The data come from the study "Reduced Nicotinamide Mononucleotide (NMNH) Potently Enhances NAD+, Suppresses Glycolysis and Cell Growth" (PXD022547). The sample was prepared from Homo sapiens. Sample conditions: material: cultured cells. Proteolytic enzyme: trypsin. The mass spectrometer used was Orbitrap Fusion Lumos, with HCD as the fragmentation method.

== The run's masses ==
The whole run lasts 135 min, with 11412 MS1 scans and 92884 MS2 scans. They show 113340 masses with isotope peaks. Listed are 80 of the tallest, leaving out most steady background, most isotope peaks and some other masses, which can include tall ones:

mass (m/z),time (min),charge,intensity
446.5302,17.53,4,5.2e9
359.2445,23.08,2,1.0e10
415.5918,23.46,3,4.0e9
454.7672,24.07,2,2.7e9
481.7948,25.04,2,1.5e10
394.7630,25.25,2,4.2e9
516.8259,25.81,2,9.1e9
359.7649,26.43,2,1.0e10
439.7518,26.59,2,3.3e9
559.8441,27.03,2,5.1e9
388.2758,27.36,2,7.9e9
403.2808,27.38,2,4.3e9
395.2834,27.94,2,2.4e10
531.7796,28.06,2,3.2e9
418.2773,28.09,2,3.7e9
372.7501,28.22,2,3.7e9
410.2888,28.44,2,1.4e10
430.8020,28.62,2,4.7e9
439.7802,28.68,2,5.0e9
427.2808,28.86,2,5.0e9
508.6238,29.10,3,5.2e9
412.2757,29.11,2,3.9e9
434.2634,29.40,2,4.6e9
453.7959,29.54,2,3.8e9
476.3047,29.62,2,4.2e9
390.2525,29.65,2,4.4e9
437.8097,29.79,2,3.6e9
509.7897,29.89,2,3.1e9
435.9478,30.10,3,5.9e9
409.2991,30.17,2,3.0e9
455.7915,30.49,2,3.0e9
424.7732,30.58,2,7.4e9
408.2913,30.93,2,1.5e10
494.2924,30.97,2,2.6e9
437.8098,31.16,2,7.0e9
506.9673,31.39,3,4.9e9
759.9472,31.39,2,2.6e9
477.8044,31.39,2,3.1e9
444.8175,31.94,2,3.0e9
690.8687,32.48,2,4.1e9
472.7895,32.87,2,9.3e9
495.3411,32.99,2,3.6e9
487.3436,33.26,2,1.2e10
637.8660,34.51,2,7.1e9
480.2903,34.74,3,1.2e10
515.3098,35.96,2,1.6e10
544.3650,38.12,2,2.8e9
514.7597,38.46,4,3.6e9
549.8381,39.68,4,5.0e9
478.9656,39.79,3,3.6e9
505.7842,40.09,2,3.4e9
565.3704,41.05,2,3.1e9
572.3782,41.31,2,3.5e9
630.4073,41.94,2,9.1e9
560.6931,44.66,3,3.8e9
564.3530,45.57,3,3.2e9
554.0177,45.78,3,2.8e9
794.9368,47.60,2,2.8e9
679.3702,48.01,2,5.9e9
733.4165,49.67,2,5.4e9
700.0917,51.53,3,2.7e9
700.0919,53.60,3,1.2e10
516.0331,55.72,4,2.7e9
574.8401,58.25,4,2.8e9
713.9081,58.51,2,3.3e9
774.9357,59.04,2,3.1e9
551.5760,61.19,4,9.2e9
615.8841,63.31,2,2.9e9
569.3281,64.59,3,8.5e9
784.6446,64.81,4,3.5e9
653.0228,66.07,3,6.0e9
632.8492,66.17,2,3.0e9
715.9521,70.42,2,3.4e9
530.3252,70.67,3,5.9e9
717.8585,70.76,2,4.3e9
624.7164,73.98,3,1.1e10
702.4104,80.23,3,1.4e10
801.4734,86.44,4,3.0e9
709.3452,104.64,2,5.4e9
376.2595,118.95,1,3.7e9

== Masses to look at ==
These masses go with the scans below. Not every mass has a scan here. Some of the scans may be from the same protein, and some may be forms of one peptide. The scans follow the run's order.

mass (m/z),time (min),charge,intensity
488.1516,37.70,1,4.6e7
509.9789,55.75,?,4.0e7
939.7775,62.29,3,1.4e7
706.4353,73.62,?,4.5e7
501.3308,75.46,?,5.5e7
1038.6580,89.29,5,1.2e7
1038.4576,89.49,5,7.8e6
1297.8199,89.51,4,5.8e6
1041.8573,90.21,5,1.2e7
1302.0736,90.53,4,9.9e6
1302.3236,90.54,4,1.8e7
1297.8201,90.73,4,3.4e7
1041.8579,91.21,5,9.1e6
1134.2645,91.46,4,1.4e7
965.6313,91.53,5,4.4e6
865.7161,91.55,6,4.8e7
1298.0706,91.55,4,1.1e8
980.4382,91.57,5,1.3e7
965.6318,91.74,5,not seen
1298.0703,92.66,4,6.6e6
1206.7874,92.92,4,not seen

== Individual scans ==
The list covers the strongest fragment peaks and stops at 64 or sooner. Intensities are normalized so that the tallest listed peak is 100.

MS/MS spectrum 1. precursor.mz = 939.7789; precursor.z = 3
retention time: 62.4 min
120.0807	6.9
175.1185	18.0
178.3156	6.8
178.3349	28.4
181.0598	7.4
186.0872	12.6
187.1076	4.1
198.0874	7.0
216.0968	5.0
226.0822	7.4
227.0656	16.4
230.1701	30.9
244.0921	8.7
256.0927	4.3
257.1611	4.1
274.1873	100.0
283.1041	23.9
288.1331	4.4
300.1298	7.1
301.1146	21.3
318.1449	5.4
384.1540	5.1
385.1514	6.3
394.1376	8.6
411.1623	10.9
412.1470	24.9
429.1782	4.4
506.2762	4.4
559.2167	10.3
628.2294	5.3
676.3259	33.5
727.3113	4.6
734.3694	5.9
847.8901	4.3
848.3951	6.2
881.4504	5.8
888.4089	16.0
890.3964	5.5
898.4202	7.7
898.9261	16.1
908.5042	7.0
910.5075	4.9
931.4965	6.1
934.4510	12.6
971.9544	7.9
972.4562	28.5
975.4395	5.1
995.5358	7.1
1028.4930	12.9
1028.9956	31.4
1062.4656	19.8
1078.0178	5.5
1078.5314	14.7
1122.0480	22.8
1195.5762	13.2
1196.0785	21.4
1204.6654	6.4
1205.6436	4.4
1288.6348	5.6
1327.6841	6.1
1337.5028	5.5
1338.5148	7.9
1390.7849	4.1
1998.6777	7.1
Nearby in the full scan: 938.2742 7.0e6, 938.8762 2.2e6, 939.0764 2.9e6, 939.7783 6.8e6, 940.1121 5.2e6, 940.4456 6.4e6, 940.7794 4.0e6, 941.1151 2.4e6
Assigned peaks: 175.1185: y(1) +R; 274.1873: y(2) +V; 676.3259: y(6); 888.4089: y(8) +PD; 975.4395: y(9) +S; 1062.4656: y(10) +S; 847.8901: y(13)²⁺ +K[+229.1629]C[+57.0215]D; 898.4202: y(14)²⁺ +T; 971.9544: y(15)²⁺ +F; 1028.4930: y(16)²⁺ +L; 1078.0178: y(17)²⁺ +V; 244.0921: b(2) +QD; 301.1146: b(3) +G; 429.1782: b(4) +Q; 257.1611: y(2)-NH3; 226.0822: b(2)-H2O; 227.0656: b(2)-NH3; 283.1041: b(3)-H2O; 411.1623: b(4)-H2O; 412.1470: b(4)-NH3; 559.2167: b(5)-NH3; 216.0968: a(2); 186.0872: GQ internal; 187.1076: SV internal; 734.3694: TK[+229.1629]C[+57.0215]D internal; 120.0807: imm F; 230.1701: intact tag; 848.3951: y(13)²⁺ isotope; 898.9261: y(14)²⁺ isotope; 1028.9956: y(16)²⁺ isotope
Peptide matches:
* QDGQFSVLFTK[+229.1629]C[+57.0215]DSSPDSAEDVR (confidence 99%)

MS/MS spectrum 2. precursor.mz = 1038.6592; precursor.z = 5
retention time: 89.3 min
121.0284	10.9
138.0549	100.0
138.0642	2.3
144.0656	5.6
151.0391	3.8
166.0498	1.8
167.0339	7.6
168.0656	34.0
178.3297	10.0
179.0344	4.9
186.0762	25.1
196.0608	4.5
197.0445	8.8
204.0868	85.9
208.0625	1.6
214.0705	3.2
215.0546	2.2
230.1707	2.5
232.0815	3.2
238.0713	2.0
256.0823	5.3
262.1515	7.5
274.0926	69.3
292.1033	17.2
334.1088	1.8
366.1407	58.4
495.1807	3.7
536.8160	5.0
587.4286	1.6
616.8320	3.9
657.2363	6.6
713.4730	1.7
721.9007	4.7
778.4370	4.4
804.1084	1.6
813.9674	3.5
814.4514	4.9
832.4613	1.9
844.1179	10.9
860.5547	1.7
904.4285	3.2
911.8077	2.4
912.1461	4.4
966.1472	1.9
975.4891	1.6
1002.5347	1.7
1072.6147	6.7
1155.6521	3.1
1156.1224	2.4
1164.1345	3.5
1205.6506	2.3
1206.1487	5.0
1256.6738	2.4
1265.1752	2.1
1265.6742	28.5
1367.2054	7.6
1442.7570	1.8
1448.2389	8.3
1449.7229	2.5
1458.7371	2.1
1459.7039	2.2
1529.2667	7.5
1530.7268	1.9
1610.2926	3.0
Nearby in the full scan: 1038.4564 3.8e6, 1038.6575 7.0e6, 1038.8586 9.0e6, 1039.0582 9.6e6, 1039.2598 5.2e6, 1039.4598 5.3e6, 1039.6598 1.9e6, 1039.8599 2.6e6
Assigned peaks: 262.1515: y(2) +SR; 587.4286: b(1) +[+229.1629]-K[+229.1629]; 1072.6147: b(5); 536.8160: b(5)²⁺; 616.8320: b(6)²⁺ +C[+57.0215]; 721.9007: b(8)²⁺ +PL; 778.4370: b(9)²⁺ +L; 813.9674: b(10)²⁺ +A; 1449.7229: y(13)-H2O; 138.0549: ox HexNAc fragment; 144.0656: ox HexNAc fragment; 168.0656: ox HexNAc-2H2O; 186.0762: ox HexNAc-H2O; 204.0868: ox HexNAc; 274.0926: ox NeuAc-H2O; 292.1033: ox NeuAc; 366.1407: ox HexHexNAc; 657.2363: ox HexHexNAcNeuAc; 844.1179: Y1³⁺; 911.8077: Y2³⁺; 1164.1345: Y0²⁺; 1265.6742: Y1²⁺; 1367.2054: Y2²⁺; 1448.2389: Y3²⁺; 1529.2667: Y4²⁺; 1610.2926: Y5²⁺; 230.1707: intact tag; 912.1461: Y2³⁺ isotope
Peptide matches:
* [+229.1629]-K[+229.1629]LC[+57.0215]PDC[+57.0215]PLLAPLN[+2861.0001]DSR at M+1 (confidence 90%)

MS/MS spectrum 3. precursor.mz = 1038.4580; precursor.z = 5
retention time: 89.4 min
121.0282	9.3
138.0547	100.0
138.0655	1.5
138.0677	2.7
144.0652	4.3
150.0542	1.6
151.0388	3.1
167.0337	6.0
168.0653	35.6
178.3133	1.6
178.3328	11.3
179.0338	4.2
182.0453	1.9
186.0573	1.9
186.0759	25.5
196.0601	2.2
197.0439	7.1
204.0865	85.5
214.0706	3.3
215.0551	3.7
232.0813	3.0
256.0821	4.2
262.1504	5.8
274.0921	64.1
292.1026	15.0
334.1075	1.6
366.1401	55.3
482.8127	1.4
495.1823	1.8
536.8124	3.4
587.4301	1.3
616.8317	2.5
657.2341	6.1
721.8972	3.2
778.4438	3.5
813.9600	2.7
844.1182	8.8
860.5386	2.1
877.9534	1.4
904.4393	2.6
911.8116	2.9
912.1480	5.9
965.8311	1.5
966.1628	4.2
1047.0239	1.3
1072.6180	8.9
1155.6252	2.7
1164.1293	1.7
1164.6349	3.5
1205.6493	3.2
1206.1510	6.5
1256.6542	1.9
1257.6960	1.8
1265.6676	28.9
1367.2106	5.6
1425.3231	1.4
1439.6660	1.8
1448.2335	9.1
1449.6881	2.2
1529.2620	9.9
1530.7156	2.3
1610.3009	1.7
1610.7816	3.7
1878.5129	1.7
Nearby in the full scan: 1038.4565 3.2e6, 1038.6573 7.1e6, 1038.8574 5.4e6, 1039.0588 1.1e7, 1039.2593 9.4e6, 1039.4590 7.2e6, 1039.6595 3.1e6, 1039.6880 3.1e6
Assigned peaks: 262.1504: y(2) +SR; 587.4301: b(1) +[+229.1629]-K[+229.1629]; 860.5386: b(3) +LC[+57.0215]; 1072.6180: b(5) +PD; 536.8124: b(5)²⁺; 616.8317: b(6)²⁺ +C[+57.0215]; 721.8972: b(8)²⁺ +PL; 778.4438: b(9)²⁺ +L; 813.9600: b(10)²⁺ +A; 1449.6881: y(13)-H2O; 138.0547: ox HexNAc fragment; 144.0652: ox HexNAc fragment; 168.0653: ox HexNAc-2H2O; 186.0759: ox HexNAc-H2O; 204.0865: ox HexNAc; 274.0921: ox NeuAc-H2O; 292.1026: ox NeuAc; 366.1401: ox HexHexNAc; 657.2341: ox HexHexNAcNeuAc; 844.1182: Y1³⁺; 911.8116: Y2³⁺; 965.8311: Y3³⁺; 1164.1293: Y0²⁺; 1265.6676: Y1²⁺; 1367.2106: Y2²⁺; 1448.2335: Y3²⁺; 1529.2620: Y4²⁺; 1610.3009: Y5²⁺; 912.1480: Y2³⁺ isotope; 966.1628: Y3³⁺ isotope; 1164.6349: Y0²⁺ isotope
Peptide matches:
* [+229.1629]-K[+229.1629]LC[+57.0215]PDC[+57.0215]PLLAPLN[+2861.0001]DSR (confidence 90%)

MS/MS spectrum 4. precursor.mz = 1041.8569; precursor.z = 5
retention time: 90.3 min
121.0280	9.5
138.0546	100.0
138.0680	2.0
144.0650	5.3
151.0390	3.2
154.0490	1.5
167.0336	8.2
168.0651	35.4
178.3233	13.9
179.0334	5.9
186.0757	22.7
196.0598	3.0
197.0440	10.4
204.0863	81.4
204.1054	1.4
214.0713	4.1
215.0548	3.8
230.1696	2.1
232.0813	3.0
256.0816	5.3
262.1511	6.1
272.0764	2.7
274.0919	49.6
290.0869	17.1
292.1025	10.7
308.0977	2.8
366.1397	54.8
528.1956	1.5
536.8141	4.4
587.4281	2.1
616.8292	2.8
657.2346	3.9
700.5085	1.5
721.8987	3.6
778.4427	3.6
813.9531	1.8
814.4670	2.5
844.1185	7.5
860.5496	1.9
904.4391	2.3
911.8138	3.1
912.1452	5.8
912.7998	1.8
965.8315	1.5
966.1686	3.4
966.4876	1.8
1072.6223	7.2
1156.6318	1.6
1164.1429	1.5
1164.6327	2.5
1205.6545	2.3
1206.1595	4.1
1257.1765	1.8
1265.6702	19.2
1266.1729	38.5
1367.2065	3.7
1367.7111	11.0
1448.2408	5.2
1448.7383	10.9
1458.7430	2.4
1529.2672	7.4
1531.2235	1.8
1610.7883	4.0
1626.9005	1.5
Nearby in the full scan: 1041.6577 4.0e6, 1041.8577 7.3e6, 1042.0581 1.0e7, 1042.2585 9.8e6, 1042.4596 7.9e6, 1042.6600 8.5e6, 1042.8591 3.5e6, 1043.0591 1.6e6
Assigned peaks: 262.1511: y(2) +SR; 587.4281: b(1) +[+229.1629]-K[+229.1629]; 700.5085: b(2) +L; 860.5496: b(3) +C[+57.0215]; 1072.6223: b(5) +PD; 536.8141: b(5)²⁺; 616.8292: b(6)²⁺ +C[+57.0215]; 721.8987: b(8)²⁺ +PL; 778.4427: b(9)²⁺ +L; 1626.9005: b(10) +A; 813.9531: b(10)²⁺; 138.0546: ox HexNAc fragment; 144.0650: ox HexNAc fragment; 168.0651: ox HexNAc-2H2O; 186.0757: ox HexNAc-H2O; 204.0863: ox HexNAc; 274.0919: ox NeuAc-H2O; 290.0869: ox NeuGc-H2O; 292.1025: ox NeuAc; 308.0977: ox NeuGc; 366.1397: ox HexHexNAc; 528.1956: ox Hex2HexNAc; 657.2346: ox HexHexNAcNeuAc; 844.1185: Y1³⁺; 911.8138: Y2³⁺; 965.8315: Y3³⁺; 1164.1429: Y0²⁺; 1265.6702: Y1²⁺; 1367.2065: Y2²⁺; 1448.2408: Y3²⁺; 1529.2672: Y4²⁺; 230.1696: intact tag; 912.1452: Y2³⁺ isotope; 966.1686: Y3³⁺ isotope; 1266.1729: Y1²⁺ isotope; 1367.7111: Y2²⁺ isotope; 1448.7383: Y3²⁺ isotope
Peptide matches:
* [+229.1629]-K[+229.1629]LC[+57.0215]PDC[+57.0215]PLLAPLN[+2876.9950]DSR at M+1 (confidence 90%)

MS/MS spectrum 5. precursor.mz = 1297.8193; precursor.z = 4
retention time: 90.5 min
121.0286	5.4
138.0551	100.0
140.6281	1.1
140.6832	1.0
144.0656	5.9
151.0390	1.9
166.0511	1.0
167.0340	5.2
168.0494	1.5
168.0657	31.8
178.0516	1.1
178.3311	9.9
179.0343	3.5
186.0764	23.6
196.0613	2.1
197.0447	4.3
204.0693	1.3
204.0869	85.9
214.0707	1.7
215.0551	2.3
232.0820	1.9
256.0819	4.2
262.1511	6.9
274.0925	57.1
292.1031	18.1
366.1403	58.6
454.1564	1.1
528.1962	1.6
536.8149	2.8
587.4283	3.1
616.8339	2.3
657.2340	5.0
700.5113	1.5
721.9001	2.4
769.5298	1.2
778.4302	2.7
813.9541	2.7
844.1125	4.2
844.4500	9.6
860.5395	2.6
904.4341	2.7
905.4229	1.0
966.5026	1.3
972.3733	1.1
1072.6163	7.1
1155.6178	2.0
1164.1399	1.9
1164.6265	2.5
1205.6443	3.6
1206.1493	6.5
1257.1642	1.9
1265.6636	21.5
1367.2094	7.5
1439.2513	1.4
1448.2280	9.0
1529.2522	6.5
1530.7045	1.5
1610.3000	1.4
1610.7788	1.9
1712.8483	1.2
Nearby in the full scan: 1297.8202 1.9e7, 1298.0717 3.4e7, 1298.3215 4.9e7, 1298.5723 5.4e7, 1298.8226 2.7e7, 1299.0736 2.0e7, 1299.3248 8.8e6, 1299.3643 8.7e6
Assigned peaks: 262.1511: y(2) +SR; 587.4283: b(1) +[+229.1629]-K[+229.1629]; 700.5113: b(2) +L; 860.5395: b(3) +C[+57.0215]; 1072.6163: b(5) +PD; 536.8149: b(5)²⁺; 616.8339: b(6)²⁺ +C[+57.0215]; 721.9001: b(8)²⁺ +PL; 778.4302: b(9)²⁺ +L; 813.9541: b(10)²⁺ +A; 138.0551: ox HexNAc fragment; 144.0656: ox HexNAc fragment; 168.0657: ox HexNAc-2H2O; 186.0764: ox HexNAc-H2O; 204.0869: ox HexNAc; 274.0925: ox NeuAc-H2O; 292.1031: ox NeuAc; 366.1403: ox HexHexNAc; 528.1962: ox Hex2HexNAc; 657.2340: ox HexHexNAcNeuAc; 844.1125: Y1³⁺; 1164.1399: Y0²⁺; 1265.6636: Y1²⁺; 1367.2094: Y2²⁺; 1448.2280: Y3²⁺; 1529.2522: Y4²⁺; 1610.3000: Y5²⁺; 844.4500: Y1³⁺ isotope
Peptide matches:
* [+229.1629]-K[+229.1629]LC[+57.0215]PDC[+57.0215]PLLAPLN[+2861.0001]DSR (confidence 90%)

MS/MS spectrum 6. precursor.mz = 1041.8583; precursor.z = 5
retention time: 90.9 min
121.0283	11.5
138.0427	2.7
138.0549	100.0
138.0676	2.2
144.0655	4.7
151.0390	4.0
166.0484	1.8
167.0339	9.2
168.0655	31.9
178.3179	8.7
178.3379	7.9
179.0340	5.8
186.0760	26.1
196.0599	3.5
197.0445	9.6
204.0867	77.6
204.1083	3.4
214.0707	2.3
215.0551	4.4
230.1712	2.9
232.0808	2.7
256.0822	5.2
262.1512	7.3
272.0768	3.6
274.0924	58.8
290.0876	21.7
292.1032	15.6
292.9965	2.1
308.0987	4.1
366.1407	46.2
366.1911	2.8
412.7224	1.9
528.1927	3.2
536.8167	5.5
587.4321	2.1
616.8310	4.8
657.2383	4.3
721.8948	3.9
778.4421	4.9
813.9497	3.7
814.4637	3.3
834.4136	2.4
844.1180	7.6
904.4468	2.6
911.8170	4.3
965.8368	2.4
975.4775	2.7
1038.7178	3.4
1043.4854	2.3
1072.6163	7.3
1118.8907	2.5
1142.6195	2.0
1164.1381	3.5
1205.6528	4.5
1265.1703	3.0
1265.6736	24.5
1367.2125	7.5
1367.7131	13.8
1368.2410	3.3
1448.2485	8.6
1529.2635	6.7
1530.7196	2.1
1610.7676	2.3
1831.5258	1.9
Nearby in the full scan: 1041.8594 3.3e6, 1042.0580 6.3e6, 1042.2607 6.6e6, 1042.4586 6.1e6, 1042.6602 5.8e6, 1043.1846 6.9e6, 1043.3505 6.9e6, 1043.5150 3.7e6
Assigned peaks: 262.1512: y(2) +SR; 587.4321: b(1) +[+229.1629]-K[+229.1629]; 1072.6163: b(5); 536.8167: b(5)²⁺; 616.8310: b(6)²⁺ +C[+57.0215]; 721.8948: b(8)²⁺ +PL; 778.4421: b(9)²⁺ +L; 813.9497: b(10)²⁺ +A; 138.0549: ox HexNAc fragment; 144.0655: ox HexNAc fragment; 168.0655: ox HexNAc-2H2O; 186.0760: ox HexNAc-H2O; 204.0867: ox HexNAc; 274.0924: ox NeuAc-H2O; 290.0876: ox NeuGc-H2O; 292.1032: ox NeuAc; 308.0987: ox NeuGc; 366.1407: ox HexHexNAc; 528.1927: ox Hex2HexNAc; 657.2383: ox HexHexNAcNeuAc; 844.1180: Y1³⁺; 911.8170: Y2³⁺; 965.8368: Y3³⁺; 1164.1381: Y0²⁺; 1265.6736: Y1²⁺; 1367.2125: Y2²⁺; 1448.2485: Y3²⁺; 1529.2635: Y4²⁺; 230.1712: intact tag; 1367.7131: Y2²⁺ isotope
Peptide matches:
* [+229.1629]-K[+229.1629]LC[+57.0215]PDC[+57.0215]PLLAPLN[+2876.9950]DSR at M+1 (confidence 90%)

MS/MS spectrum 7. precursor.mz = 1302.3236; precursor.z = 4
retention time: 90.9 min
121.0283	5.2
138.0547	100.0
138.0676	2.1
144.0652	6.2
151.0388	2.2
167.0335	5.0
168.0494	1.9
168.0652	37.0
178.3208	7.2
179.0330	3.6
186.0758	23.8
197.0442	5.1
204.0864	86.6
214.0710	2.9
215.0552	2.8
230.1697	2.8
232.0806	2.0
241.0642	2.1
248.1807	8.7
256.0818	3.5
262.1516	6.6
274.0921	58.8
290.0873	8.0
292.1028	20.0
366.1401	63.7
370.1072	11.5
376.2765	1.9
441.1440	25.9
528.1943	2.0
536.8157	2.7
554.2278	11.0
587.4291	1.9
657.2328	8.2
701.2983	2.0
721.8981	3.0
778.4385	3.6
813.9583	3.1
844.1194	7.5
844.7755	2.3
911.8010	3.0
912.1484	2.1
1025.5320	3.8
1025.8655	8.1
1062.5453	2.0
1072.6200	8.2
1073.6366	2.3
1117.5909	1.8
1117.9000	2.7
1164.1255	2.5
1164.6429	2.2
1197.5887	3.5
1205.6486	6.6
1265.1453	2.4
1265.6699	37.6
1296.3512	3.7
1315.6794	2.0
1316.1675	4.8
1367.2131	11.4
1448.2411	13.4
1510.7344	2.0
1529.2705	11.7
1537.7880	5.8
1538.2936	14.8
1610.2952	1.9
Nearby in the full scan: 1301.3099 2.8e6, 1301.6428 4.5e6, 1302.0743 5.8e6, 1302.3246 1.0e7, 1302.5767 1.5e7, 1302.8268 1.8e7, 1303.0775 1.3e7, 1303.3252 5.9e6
Assigned peaks: 262.1516: y(2) +SR; 587.4291: b(1) +[+229.1629]-K[+229.1629]; 1072.6200: b(5); 536.8157: b(5)²⁺; 721.8981: b(8)²⁺ +C[+57.0215]PL; 778.4385: b(9)²⁺ +L; 813.9583: b(10)²⁺ +A; 138.0547: ox HexNAc fragment; 144.0652: ox HexNAc fragment; 168.0652: ox HexNAc-2H2O; 186.0758: ox HexNAc-H2O; 204.0864: ox HexNAc; 274.0921: ox NeuAc-H2O; 290.0873: ox NeuGc-H2O; 292.1028: ox NeuAc; 366.1401: ox HexHexNAc; 528.1943: ox Hex2HexNAc; 657.2328: ox HexHexNAcNeuAc; 844.1194: Y1³⁺; 911.8010: Y2³⁺; 1164.1255: Y0²⁺; 1265.6699: Y1²⁺; 1367.2131: Y2²⁺; 1448.2411: Y3²⁺; 1529.2705: Y4²⁺; 1610.2952: Y5²⁺; 230.1697: intact tag
Peptide matches:
* [+229.1629]-K[+229.1629]LC[+57.0215]PDC[+57.0215]PLLAPLN[+2876.9950]DSR at M+2 (confidence 90%)

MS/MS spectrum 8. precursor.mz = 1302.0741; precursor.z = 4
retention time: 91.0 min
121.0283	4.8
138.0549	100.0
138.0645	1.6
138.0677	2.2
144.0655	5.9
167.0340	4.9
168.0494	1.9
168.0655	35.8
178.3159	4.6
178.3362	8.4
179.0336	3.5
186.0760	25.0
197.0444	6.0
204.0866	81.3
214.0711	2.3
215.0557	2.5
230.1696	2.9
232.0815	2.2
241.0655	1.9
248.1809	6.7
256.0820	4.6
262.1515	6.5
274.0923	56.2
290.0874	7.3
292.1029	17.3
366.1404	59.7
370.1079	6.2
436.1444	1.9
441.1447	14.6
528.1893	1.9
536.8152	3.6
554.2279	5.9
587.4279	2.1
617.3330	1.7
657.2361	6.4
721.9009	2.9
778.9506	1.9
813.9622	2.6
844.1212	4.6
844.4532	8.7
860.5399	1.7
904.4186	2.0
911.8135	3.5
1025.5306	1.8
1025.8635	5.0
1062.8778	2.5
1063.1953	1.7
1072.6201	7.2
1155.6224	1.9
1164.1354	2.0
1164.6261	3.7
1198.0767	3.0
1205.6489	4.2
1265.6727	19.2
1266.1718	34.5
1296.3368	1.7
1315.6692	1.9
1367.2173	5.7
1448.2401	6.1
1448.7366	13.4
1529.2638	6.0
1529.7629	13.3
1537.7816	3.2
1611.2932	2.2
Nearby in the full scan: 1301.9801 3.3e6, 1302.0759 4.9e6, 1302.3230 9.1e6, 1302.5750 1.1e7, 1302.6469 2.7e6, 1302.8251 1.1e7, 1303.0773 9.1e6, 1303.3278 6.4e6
Assigned peaks: 262.1515: y(2) +SR; 587.4279: b(1) +[+229.1629]-K[+229.1629]; 860.5399: b(3) +LC[+57.0215]; 1072.6201: b(5) +PD; 536.8152: b(5)²⁺; 721.9009: b(8)²⁺ +C[+57.0215]PL; 813.9622: b(10)²⁺ +LA; 138.0549: ox HexNAc fragment; 144.0655: ox HexNAc fragment; 168.0655: ox HexNAc-2H2O; 186.0760: ox HexNAc-H2O; 204.0866: ox HexNAc; 274.0923: ox NeuAc-H2O; 290.0874: ox NeuGc-H2O; 292.1029: ox NeuAc; 366.1404: ox HexHexNAc; 528.1893: ox Hex2HexNAc; 657.2361: ox HexHexNAcNeuAc; 844.1212: Y1³⁺; 911.8135: Y2³⁺; 1164.1354: Y0²⁺; 1265.6727: Y1²⁺; 1367.2173: Y2²⁺; 1448.2401: Y3²⁺; 1529.2638: Y4²⁺; 230.1696: intact tag; 844.4532: Y1³⁺ isotope; 1266.1718: Y1²⁺ isotope; 1448.7366: Y3²⁺ isotope; 1529.7629: Y4²⁺ isotope
Peptide matches:
* [+229.1629]-K[+229.1629]LC[+57.0215]PDC[+57.0215]PLLAPLN[+2876.9950]DSR at M+1 (confidence 90%)

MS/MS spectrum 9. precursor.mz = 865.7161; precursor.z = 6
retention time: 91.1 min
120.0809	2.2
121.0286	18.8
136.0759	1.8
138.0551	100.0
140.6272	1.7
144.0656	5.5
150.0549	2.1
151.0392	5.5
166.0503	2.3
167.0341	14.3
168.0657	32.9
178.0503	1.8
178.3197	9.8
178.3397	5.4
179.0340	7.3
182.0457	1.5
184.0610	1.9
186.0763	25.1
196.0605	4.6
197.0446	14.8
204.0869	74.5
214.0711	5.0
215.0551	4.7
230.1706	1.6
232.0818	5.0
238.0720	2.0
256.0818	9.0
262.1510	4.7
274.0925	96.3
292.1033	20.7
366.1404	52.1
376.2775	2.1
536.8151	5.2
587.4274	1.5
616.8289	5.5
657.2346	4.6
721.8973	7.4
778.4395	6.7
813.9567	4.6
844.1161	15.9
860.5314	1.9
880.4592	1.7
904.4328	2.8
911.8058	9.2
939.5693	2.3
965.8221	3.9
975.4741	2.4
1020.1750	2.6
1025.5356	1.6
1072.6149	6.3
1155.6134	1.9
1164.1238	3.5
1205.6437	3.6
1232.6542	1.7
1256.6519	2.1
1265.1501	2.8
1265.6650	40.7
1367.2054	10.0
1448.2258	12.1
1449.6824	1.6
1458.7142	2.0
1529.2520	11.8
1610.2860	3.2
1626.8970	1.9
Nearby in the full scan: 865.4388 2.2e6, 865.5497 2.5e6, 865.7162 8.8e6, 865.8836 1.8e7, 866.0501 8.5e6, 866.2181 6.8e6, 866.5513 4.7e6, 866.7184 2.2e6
Assigned peaks: 262.1510: y(2) +SR; 587.4274: b(1) +[+229.1629]-K[+229.1629]; 860.5314: b(3) +LC[+57.0215]; 1072.6149: b(5) +PD; 536.8151: b(5)²⁺; 1232.6542: b(6) +C[+57.0215]; 616.8289: b(6)²⁺; 721.8973: b(8)²⁺ +PL; 778.4395: b(9)²⁺ +L; 1626.8970: b(10) +A; 813.9567: b(10)²⁺; 138.0551: ox HexNAc fragment; 144.0656: ox HexNAc fragment; 168.0657: ox HexNAc-2H2O; 186.0763: ox HexNAc-H2O; 204.0869: ox HexNAc; 274.0925: ox NeuAc-H2O; 292.1033: ox NeuAc; 366.1404: ox HexHexNAc; 657.2346: ox HexHexNAcNeuAc; 844.1161: Y1³⁺; 911.8058: Y2³⁺; 965.8221: Y3³⁺; 1164.1238: Y0²⁺; 1265.6650: Y1²⁺; 1367.2054: Y2²⁺; 1448.2258: Y3²⁺; 1529.2520: Y4²⁺; 1610.2860: Y5²⁺; 230.1706: intact tag
Peptide matches:
* [+229.1629]-K[+229.1629]LC[+57.0215]PDC[+57.0215]PLLAPLN[+2861.0001]DSR at M+1 (confidence 90%)

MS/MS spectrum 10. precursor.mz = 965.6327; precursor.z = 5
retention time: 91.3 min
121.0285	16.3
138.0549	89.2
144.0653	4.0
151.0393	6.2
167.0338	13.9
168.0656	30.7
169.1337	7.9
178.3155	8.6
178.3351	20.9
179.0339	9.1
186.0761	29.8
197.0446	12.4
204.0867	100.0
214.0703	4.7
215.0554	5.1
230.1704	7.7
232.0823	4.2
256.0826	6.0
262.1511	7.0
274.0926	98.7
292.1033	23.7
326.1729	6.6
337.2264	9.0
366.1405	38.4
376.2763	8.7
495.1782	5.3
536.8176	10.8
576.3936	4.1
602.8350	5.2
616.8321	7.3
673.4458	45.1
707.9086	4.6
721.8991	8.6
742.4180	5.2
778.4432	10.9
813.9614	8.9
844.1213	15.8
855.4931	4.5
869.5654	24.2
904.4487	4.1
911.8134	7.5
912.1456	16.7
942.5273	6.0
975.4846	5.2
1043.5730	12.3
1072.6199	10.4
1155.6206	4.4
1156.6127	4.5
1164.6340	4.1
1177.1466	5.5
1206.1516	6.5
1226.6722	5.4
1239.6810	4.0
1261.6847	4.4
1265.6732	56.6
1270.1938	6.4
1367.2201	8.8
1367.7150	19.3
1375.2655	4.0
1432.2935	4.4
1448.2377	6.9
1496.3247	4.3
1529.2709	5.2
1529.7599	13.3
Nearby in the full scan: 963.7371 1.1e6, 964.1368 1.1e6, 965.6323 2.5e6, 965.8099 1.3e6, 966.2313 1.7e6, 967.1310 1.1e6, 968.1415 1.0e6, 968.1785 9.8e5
Assigned peaks: 262.1511: y(2) +SR; 1072.6199: b(5); 536.8176: b(5)²⁺; 616.8321: b(6)²⁺ +C[+57.0215]; 721.8991: b(8)²⁺ +PL; 778.4432: b(9)²⁺ +L; 813.9614: b(10)²⁺ +A; 138.0549: ox HexNAc fragment; 144.0653: ox HexNAc fragment; 168.0656: ox HexNAc-2H2O; 186.0761: ox HexNAc-H2O; 204.0867: ox HexNAc; 274.0926: ox NeuAc-H2O; 292.1033: ox NeuAc; 366.1405: ox HexHexNAc; 844.1213: Y1³⁺; 911.8134: Y2³⁺; 1265.6732: Y1²⁺; 1367.2201: Y2²⁺; 1448.2377: Y3²⁺; 1529.2709: Y4²⁺; 230.1704: intact tag; 912.1456: Y2³⁺ isotope; 1367.7150: Y2²⁺ isotope; 1529.7599: Y4²⁺ isotope
Peptide matches:
* [+229.1629]-K[+229.1629]LC[+57.0215]PDC[+57.0215]PLLAPLN[+2495.8679]DSR at M+1 (confidence 90%)

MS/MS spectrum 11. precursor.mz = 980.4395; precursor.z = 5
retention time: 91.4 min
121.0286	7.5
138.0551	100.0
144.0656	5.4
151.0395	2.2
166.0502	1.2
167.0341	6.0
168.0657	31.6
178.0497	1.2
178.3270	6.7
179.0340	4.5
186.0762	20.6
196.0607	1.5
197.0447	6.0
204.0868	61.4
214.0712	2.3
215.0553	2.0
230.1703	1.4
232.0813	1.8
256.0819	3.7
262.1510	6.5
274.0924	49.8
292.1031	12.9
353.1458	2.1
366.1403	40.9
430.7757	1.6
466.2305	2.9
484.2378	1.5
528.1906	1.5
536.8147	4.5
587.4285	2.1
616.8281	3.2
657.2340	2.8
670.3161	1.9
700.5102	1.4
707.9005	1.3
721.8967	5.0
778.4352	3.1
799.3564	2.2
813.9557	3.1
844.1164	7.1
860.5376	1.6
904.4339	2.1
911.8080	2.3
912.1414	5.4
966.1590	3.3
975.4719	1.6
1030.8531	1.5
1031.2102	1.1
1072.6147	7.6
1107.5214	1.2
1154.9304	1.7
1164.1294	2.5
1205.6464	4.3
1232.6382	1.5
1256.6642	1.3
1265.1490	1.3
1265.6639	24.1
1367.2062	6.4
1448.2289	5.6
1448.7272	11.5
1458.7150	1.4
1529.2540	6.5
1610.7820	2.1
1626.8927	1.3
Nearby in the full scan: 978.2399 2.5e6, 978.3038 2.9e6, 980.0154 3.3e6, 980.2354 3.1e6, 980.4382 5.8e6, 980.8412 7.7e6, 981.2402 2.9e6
Assigned peaks: 262.1510: y(2) +SR; 587.4285: b(1) +[+229.1629]-K[+229.1629]; 700.5102: b(2) +L; 860.5376: b(3) +C[+57.0215]; 430.7757: b(3)²⁺; 1072.6147: b(5) +PD; 536.8147: b(5)²⁺; 1232.6382: b(6) +C[+57.0215]; 616.8281: b(6)²⁺; 721.8967: b(8)²⁺ +PL; 778.4352: b(9)²⁺ +L; 1626.8927: b(10) +A; 813.9557: b(10)²⁺; 138.0551: ox HexNAc fragment; 144.0656: ox HexNAc fragment; 168.0657: ox HexNAc-2H2O; 186.0762: ox HexNAc-H2O; 204.0868: ox HexNAc; 274.0924: ox NeuAc-H2O; 292.1031: ox NeuAc; 366.1403: ox HexHexNAc; 528.1906: ox Hex2HexNAc; 657.2340: ox HexHexNAcNeuAc; 844.1164: Y1³⁺; 911.8080: Y2³⁺; 1164.1294: Y0²⁺; 1265.6639: Y1²⁺; 1367.2062: Y2²⁺; 1448.2289: Y3²⁺; 1529.2540: Y4²⁺; 230.1703: intact tag; 912.1414: Y2³⁺ isotope; 1448.7272: Y3²⁺ isotope
Peptide matches:
* [+229.1629]-K[+229.1629]LC[+57.0215]PDC[+57.0215]PLLAPLN[+2569.9046]DSR at M+1 (confidence 90%)

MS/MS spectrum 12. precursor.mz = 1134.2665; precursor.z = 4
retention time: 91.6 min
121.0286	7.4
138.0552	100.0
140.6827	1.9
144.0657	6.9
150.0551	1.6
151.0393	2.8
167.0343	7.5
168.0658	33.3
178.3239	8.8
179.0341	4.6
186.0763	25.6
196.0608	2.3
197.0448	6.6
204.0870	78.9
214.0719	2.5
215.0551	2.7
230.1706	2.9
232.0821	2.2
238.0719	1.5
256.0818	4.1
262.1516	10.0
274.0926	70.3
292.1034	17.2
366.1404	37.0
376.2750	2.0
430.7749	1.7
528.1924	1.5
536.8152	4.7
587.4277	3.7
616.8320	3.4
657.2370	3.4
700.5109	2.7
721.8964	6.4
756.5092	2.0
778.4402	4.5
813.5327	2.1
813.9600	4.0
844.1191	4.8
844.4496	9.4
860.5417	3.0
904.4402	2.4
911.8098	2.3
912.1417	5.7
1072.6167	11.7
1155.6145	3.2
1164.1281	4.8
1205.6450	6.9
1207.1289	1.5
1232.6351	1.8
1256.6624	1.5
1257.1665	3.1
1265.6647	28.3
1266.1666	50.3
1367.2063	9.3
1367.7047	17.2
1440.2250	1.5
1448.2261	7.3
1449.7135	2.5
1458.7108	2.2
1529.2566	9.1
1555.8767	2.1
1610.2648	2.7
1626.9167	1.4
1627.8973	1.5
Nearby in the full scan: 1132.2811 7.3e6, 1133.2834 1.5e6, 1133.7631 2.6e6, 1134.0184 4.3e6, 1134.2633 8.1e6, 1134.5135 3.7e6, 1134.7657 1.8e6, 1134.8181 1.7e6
Assigned peaks: 262.1516: y(2) +SR; 587.4277: b(1) +[+229.1629]-K[+229.1629]; 700.5109: b(2) +L; 860.5417: b(3) +C[+57.0215]; 430.7749: b(3)²⁺; 1072.6167: b(5) +PD; 536.8152: b(5)²⁺; 616.8320: b(6)²⁺ +C[+57.0215]; 721.8964: b(8)²⁺ +PL; 1555.8767: b(9) +L; 778.4402: b(9)²⁺; 1626.9167: b(10) +A; 813.9600: b(10)²⁺; 1449.7135: y(13)-H2O; 138.0552: ox HexNAc fragment; 144.0657: ox HexNAc fragment; 168.0658: ox HexNAc-2H2O; 186.0763: ox HexNAc-H2O; 204.0870: ox HexNAc; 274.0926: ox NeuAc-H2O; 292.1034: ox NeuAc; 366.1404: ox HexHexNAc; 528.1924: ox Hex2HexNAc; 657.2370: ox HexHexNAcNeuAc; 844.1191: Y1³⁺; 911.8098: Y2³⁺; 1164.1281: Y0²⁺; 1265.6647: Y1²⁺; 1367.2063: Y2²⁺; 1448.2261: Y3²⁺; 1529.2566: Y4²⁺; 230.1706: intact tag; 844.4496: Y1³⁺ isotope; 912.1417: Y2³⁺ isotope; 1266.1666: Y1²⁺ isotope; 1367.7047: Y2²⁺ isotope
Peptide matches:
* [+229.1629]-K[+229.1629]LC[+57.0215]PDC[+57.0215]PLLAPLN[+2204.7724]DSR at M+2 (confidence 90%)

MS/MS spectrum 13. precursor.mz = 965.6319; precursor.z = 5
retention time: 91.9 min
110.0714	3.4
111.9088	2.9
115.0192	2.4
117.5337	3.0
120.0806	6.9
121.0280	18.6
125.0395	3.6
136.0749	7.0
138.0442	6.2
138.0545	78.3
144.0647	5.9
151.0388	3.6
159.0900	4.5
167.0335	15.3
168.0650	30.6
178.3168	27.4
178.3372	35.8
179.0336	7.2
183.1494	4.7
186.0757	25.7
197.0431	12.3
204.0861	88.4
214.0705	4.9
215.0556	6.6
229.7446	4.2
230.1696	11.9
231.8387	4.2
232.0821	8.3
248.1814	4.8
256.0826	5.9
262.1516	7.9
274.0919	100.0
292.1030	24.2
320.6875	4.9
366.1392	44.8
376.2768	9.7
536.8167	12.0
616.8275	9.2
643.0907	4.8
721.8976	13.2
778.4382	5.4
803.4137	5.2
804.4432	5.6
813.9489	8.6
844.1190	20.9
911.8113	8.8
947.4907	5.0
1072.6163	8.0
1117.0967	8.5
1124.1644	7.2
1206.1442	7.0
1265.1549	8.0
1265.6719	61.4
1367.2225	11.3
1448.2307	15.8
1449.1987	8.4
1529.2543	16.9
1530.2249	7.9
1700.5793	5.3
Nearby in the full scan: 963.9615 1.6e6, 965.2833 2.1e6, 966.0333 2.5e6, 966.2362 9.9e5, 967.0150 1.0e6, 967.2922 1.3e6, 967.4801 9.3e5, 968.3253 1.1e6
Assigned peaks: 262.1516: y(2) +SR; 1072.6163: b(5); 536.8167: b(5)²⁺; 616.8275: b(6)²⁺ +C[+57.0215]; 721.8976: b(8)²⁺ +PL; 778.4382: b(9)²⁺ +L; 813.9489: b(10)²⁺ +A; 138.0545: ox HexNAc fragment; 144.0647: ox HexNAc fragment; 168.0650: ox HexNAc-2H2O; 186.0757: ox HexNAc-H2O; 204.0861: ox HexNAc; 274.0919: ox NeuAc-H2O; 292.1030: ox NeuAc; 366.1392: ox HexHexNAc; 844.1190: Y1³⁺; 911.8113: Y2³⁺; 1265.6719: Y1²⁺; 1367.2225: Y2²⁺; 1448.2307: Y3²⁺; 1529.2543: Y4²⁺; 230.1696: intact tag
Peptide matches:
* [+229.1629]-K[+229.1629]LC[+57.0215]PDC[+57.0215]PLLAPLN[+2495.8679]DSR at M+1 (confidence 90%)

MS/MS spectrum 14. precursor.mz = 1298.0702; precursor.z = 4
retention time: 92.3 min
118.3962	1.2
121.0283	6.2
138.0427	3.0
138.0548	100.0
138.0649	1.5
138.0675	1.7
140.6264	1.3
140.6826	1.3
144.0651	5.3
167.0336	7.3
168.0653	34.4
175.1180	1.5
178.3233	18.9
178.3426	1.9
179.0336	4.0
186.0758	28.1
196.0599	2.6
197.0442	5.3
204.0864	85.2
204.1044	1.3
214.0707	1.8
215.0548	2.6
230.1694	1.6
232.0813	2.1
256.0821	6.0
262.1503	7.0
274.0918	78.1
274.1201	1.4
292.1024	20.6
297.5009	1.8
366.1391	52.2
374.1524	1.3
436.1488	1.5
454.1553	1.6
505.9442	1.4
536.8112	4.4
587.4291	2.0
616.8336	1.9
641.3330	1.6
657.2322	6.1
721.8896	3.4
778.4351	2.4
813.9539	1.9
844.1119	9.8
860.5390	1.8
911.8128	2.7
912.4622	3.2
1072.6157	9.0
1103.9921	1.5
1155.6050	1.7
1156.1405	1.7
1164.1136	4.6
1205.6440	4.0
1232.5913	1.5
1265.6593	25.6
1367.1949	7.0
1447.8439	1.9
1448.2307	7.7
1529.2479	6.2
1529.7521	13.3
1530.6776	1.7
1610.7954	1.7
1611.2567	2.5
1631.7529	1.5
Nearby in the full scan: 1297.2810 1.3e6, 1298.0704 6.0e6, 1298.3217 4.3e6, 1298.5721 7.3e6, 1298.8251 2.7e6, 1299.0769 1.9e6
Assigned peaks: 175.1180: y(1) +R; 262.1503: y(2) +S; 587.4291: b(1) +[+229.1629]-K[+229.1629]; 860.5390: b(3) +LC[+57.0215]; 1072.6157: b(5) +PD; 536.8112: b(5)²⁺; 721.8896: b(8)²⁺ +C[+57.0215]PL; 778.4351: b(9)²⁺ +L; 813.9539: b(10)²⁺ +A; 138.0548: ox HexNAc fragment; 144.0651: ox HexNAc fragment; 168.0653: ox HexNAc-2H2O; 186.0758: ox HexNAc-H2O; 204.0864: ox HexNAc; 274.0918: ox NeuAc-H2O; 292.1024: ox NeuAc; 366.1391: ox HexHexNAc; 657.2322: ox HexHexNAcNeuAc; 844.1119: Y1³⁺; 911.8128: Y2³⁺; 1265.6593: Y1²⁺; 1367.1949: Y2²⁺; 1448.2307: Y3²⁺; 1529.2479: Y4²⁺; 274.1201: LC[+57.0215] internal; 230.1694: intact tag; 1529.7521: Y4²⁺ isotope
Peptide matches:
* [+229.1629]-K[+229.1629]LC[+57.0215]PDC[+57.0215]PLLAPLN[+2861.0001]DSR at M+1 (confidence 90%)

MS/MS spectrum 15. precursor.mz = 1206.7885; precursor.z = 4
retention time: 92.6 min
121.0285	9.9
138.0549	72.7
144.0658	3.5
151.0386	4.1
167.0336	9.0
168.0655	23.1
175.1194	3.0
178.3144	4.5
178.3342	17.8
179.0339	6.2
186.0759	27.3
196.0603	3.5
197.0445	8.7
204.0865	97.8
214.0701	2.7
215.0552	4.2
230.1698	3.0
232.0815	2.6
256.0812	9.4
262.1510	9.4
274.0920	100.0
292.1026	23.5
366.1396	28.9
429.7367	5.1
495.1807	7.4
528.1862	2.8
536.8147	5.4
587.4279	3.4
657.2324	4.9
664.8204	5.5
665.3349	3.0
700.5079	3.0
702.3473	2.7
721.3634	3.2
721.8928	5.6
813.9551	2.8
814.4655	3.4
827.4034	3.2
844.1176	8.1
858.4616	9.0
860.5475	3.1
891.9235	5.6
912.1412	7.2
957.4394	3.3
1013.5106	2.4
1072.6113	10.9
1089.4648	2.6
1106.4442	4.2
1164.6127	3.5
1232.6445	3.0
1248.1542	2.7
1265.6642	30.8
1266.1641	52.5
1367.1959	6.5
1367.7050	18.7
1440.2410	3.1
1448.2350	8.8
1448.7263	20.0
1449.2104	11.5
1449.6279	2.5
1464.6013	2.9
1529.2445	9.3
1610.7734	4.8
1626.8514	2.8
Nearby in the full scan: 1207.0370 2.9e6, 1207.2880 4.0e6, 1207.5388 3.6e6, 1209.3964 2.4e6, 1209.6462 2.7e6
Assigned peaks: 175.1194: y(1) +R; 262.1510: y(2) +S; 587.4279: b(1) +[+229.1629]-K[+229.1629]; 700.5079: b(2) +L; 860.5475: b(3) +C[+57.0215]; 1072.6113: b(5) +PD; 536.8147: b(5)²⁺; 1232.6445: b(6) +C[+57.0215]; 721.8928: b(8)²⁺ +PL; 813.9551: b(10)²⁺ +LA; 138.0549: ox HexNAc fragment; 144.0658: ox HexNAc fragment; 168.0655: ox HexNAc-2H2O; 186.0759: ox HexNAc-H2O; 204.0865: ox HexNAc; 274.0920: ox NeuAc-H2O; 292.1026: ox NeuAc; 366.1396: ox HexHexNAc; 528.1862: ox Hex2HexNAc; 657.2324: ox HexHexNAcNeuAc; 844.1176: Y1³⁺; 1265.6642: Y1²⁺; 1367.1959: Y2²⁺; 1448.2350: Y3²⁺; 1529.2445: Y4²⁺; 230.1698: intact tag; 1266.1641: Y1²⁺ isotope; 1367.7050: Y2²⁺ isotope; 1448.7263: Y3²⁺ isotope
Peptide matches:
* [+229.1629]-K[+229.1629]LC[+57.0215]PDC[+57.0215]PLLAPLN[+2495.8679]DSR at M+1 (confidence 90%)

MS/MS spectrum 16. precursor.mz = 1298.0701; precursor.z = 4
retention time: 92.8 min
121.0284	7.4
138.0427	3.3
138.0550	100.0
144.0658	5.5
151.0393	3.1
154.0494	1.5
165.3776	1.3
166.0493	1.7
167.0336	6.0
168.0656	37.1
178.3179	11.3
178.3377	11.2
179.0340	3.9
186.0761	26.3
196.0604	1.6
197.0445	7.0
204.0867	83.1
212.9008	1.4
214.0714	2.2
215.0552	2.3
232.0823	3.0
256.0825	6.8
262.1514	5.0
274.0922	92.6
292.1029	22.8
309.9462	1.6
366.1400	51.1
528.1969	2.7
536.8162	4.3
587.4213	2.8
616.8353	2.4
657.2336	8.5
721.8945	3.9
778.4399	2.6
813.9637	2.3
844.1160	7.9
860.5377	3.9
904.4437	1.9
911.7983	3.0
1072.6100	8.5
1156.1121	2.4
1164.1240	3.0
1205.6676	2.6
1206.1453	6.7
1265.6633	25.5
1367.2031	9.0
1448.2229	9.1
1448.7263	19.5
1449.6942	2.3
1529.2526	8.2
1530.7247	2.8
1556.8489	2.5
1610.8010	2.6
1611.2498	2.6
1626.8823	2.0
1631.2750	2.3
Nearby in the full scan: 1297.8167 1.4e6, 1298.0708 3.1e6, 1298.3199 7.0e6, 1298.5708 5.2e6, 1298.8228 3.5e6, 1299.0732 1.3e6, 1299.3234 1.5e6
Assigned peaks: 262.1514: y(2) +SR; 587.4213: b(1) +[+229.1629]-K[+229.1629]; 860.5377: b(3) +LC[+57.0215]; 1072.6100: b(5) +PD; 536.8162: b(5)²⁺; 616.8353: b(6)²⁺ +C[+57.0215]; 721.8945: b(8)²⁺ +PL; 778.4399: b(9)²⁺ +L; 1626.8823: b(10) +A; 813.9637: b(10)²⁺; 1449.6942: y(13)-H2O; 138.0550: ox HexNAc fragment; 144.0658: ox HexNAc fragment; 168.0656: ox HexNAc-2H2O; 186.0761: ox HexNAc-H2O; 204.0867: ox HexNAc; 274.0922: ox NeuAc-H2O; 292.1029: ox NeuAc; 366.1400: ox HexHexNAc; 528.1969: ox Hex2HexNAc; 657.2336: ox HexHexNAcNeuAc; 844.1160: Y1³⁺; 911.7983: Y2³⁺; 1164.1240: Y0²⁺; 1265.6633: Y1²⁺; 1367.2031: Y2²⁺; 1448.2229: Y3²⁺; 1529.2526: Y4²⁺; 1448.7263: Y3²⁺ isotope
Peptide matches:
* [+229.1629]-K[+229.1629]LC[+57.0215]PDC[+57.0215]PLLAPLN[+2861.0001]DSR at M+1 (confidence 90%)

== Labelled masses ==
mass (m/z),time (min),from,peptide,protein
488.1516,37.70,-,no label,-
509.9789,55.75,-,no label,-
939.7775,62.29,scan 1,QDGQFSVLFTK[+229.1629]C[+57.0215]DSSPDSAEDVR,"AHSG of Bos taurus, a contaminant"
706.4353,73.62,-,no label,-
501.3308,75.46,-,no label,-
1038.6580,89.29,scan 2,[+229.1629]-K[+229.1629]LC[+57.0215]PDC[+57.0215]PLLAPLN[+2861.0001]DSR at M+1,"AHSG of Bos taurus, a contaminant"
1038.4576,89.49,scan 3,[+229.1629]-K[+229.1629]LC[+57.0215]PDC[+57.0215]PLLAPLN[+2861.0001]DSR,"AHSG of Bos taurus, a contaminant"
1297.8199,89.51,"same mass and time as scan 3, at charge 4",[+229.1629]-K[+229.1629]LC[+57.0215]PDC[+57.0215]PLLAPLN[+2861.0001]DSR,"AHSG of Bos taurus, a contaminant"
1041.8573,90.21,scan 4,[+229.1629]-K[+229.1629]LC[+57.0215]PDC[+57.0215]PLLAPLN[+2876.9950]DSR at M+1,"AHSG of Bos taurus, a contaminant"
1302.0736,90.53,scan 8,[+229.1629]-K[+229.1629]LC[+57.0215]PDC[+57.0215]PLLAPLN[+2876.9950]DSR at M+1,"AHSG of Bos taurus, a contaminant"
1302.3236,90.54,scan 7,[+229.1629]-K[+229.1629]LC[+57.0215]PDC[+57.0215]PLLAPLN[+2876.9950]DSR at M+2,"AHSG of Bos taurus, a contaminant"
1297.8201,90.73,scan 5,[+229.1629]-K[+229.1629]LC[+57.0215]PDC[+57.0215]PLLAPLN[+2861.0001]DSR,"AHSG of Bos taurus, a contaminant"
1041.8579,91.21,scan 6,[+229.1629]-K[+229.1629]LC[+57.0215]PDC[+57.0215]PLLAPLN[+2876.9950]DSR at M+1,"AHSG of Bos taurus, a contaminant"
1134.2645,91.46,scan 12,[+229.1629]-K[+229.1629]LC[+57.0215]PDC[+57.0215]PLLAPLN[+2204.7724]DSR at M+2,"AHSG of Bos taurus, a contaminant"
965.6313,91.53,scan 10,[+229.1629]-K[+229.1629]LC[+57.0215]PDC[+57.0215]PLLAPLN[+2495.8679]DSR at M+1,"AHSG of Bos taurus, a contaminant"
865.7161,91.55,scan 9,[+229.1629]-K[+229.1629]LC[+57.0215]PDC[+57.0215]PLLAPLN[+2861.0001]DSR at M+1,"AHSG of Bos taurus, a contaminant"
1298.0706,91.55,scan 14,[+229.1629]-K[+229.1629]LC[+57.0215]PDC[+57.0215]PLLAPLN[+2861.0001]DSR at M+1,"AHSG of Bos taurus, a contaminant"
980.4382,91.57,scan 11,[+229.1629]-K[+229.1629]LC[+57.0215]PDC[+57.0215]PLLAPLN[+2569.9046]DSR at M+1,"AHSG of Bos taurus, a contaminant"
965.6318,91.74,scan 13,[+229.1629]-K[+229.1629]LC[+57.0215]PDC[+57.0215]PLLAPLN[+2495.8679]DSR at M+1,"AHSG of Bos taurus, a contaminant"
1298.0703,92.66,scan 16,[+229.1629]-K[+229.1629]LC[+57.0215]PDC[+57.0215]PLLAPLN[+2861.0001]DSR at M+1,"AHSG of Bos taurus, a contaminant"
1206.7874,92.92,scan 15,[+229.1629]-K[+229.1629]LC[+57.0215]PDC[+57.0215]PLLAPLN[+2495.8679]DSR at M+1,"AHSG of Bos taurus, a contaminant"

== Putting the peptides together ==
- Scans 1, 2, 3, 4, 5, 6, 7, 8, 9, 10, 11, 12, 13, 14, 15 and 16: 2 peptides of Alpha-2-HS-glycoprotein (AHSG, P12763, Bos taurus), a common contaminant. These scans cover residues 121-159 of its 359 residues.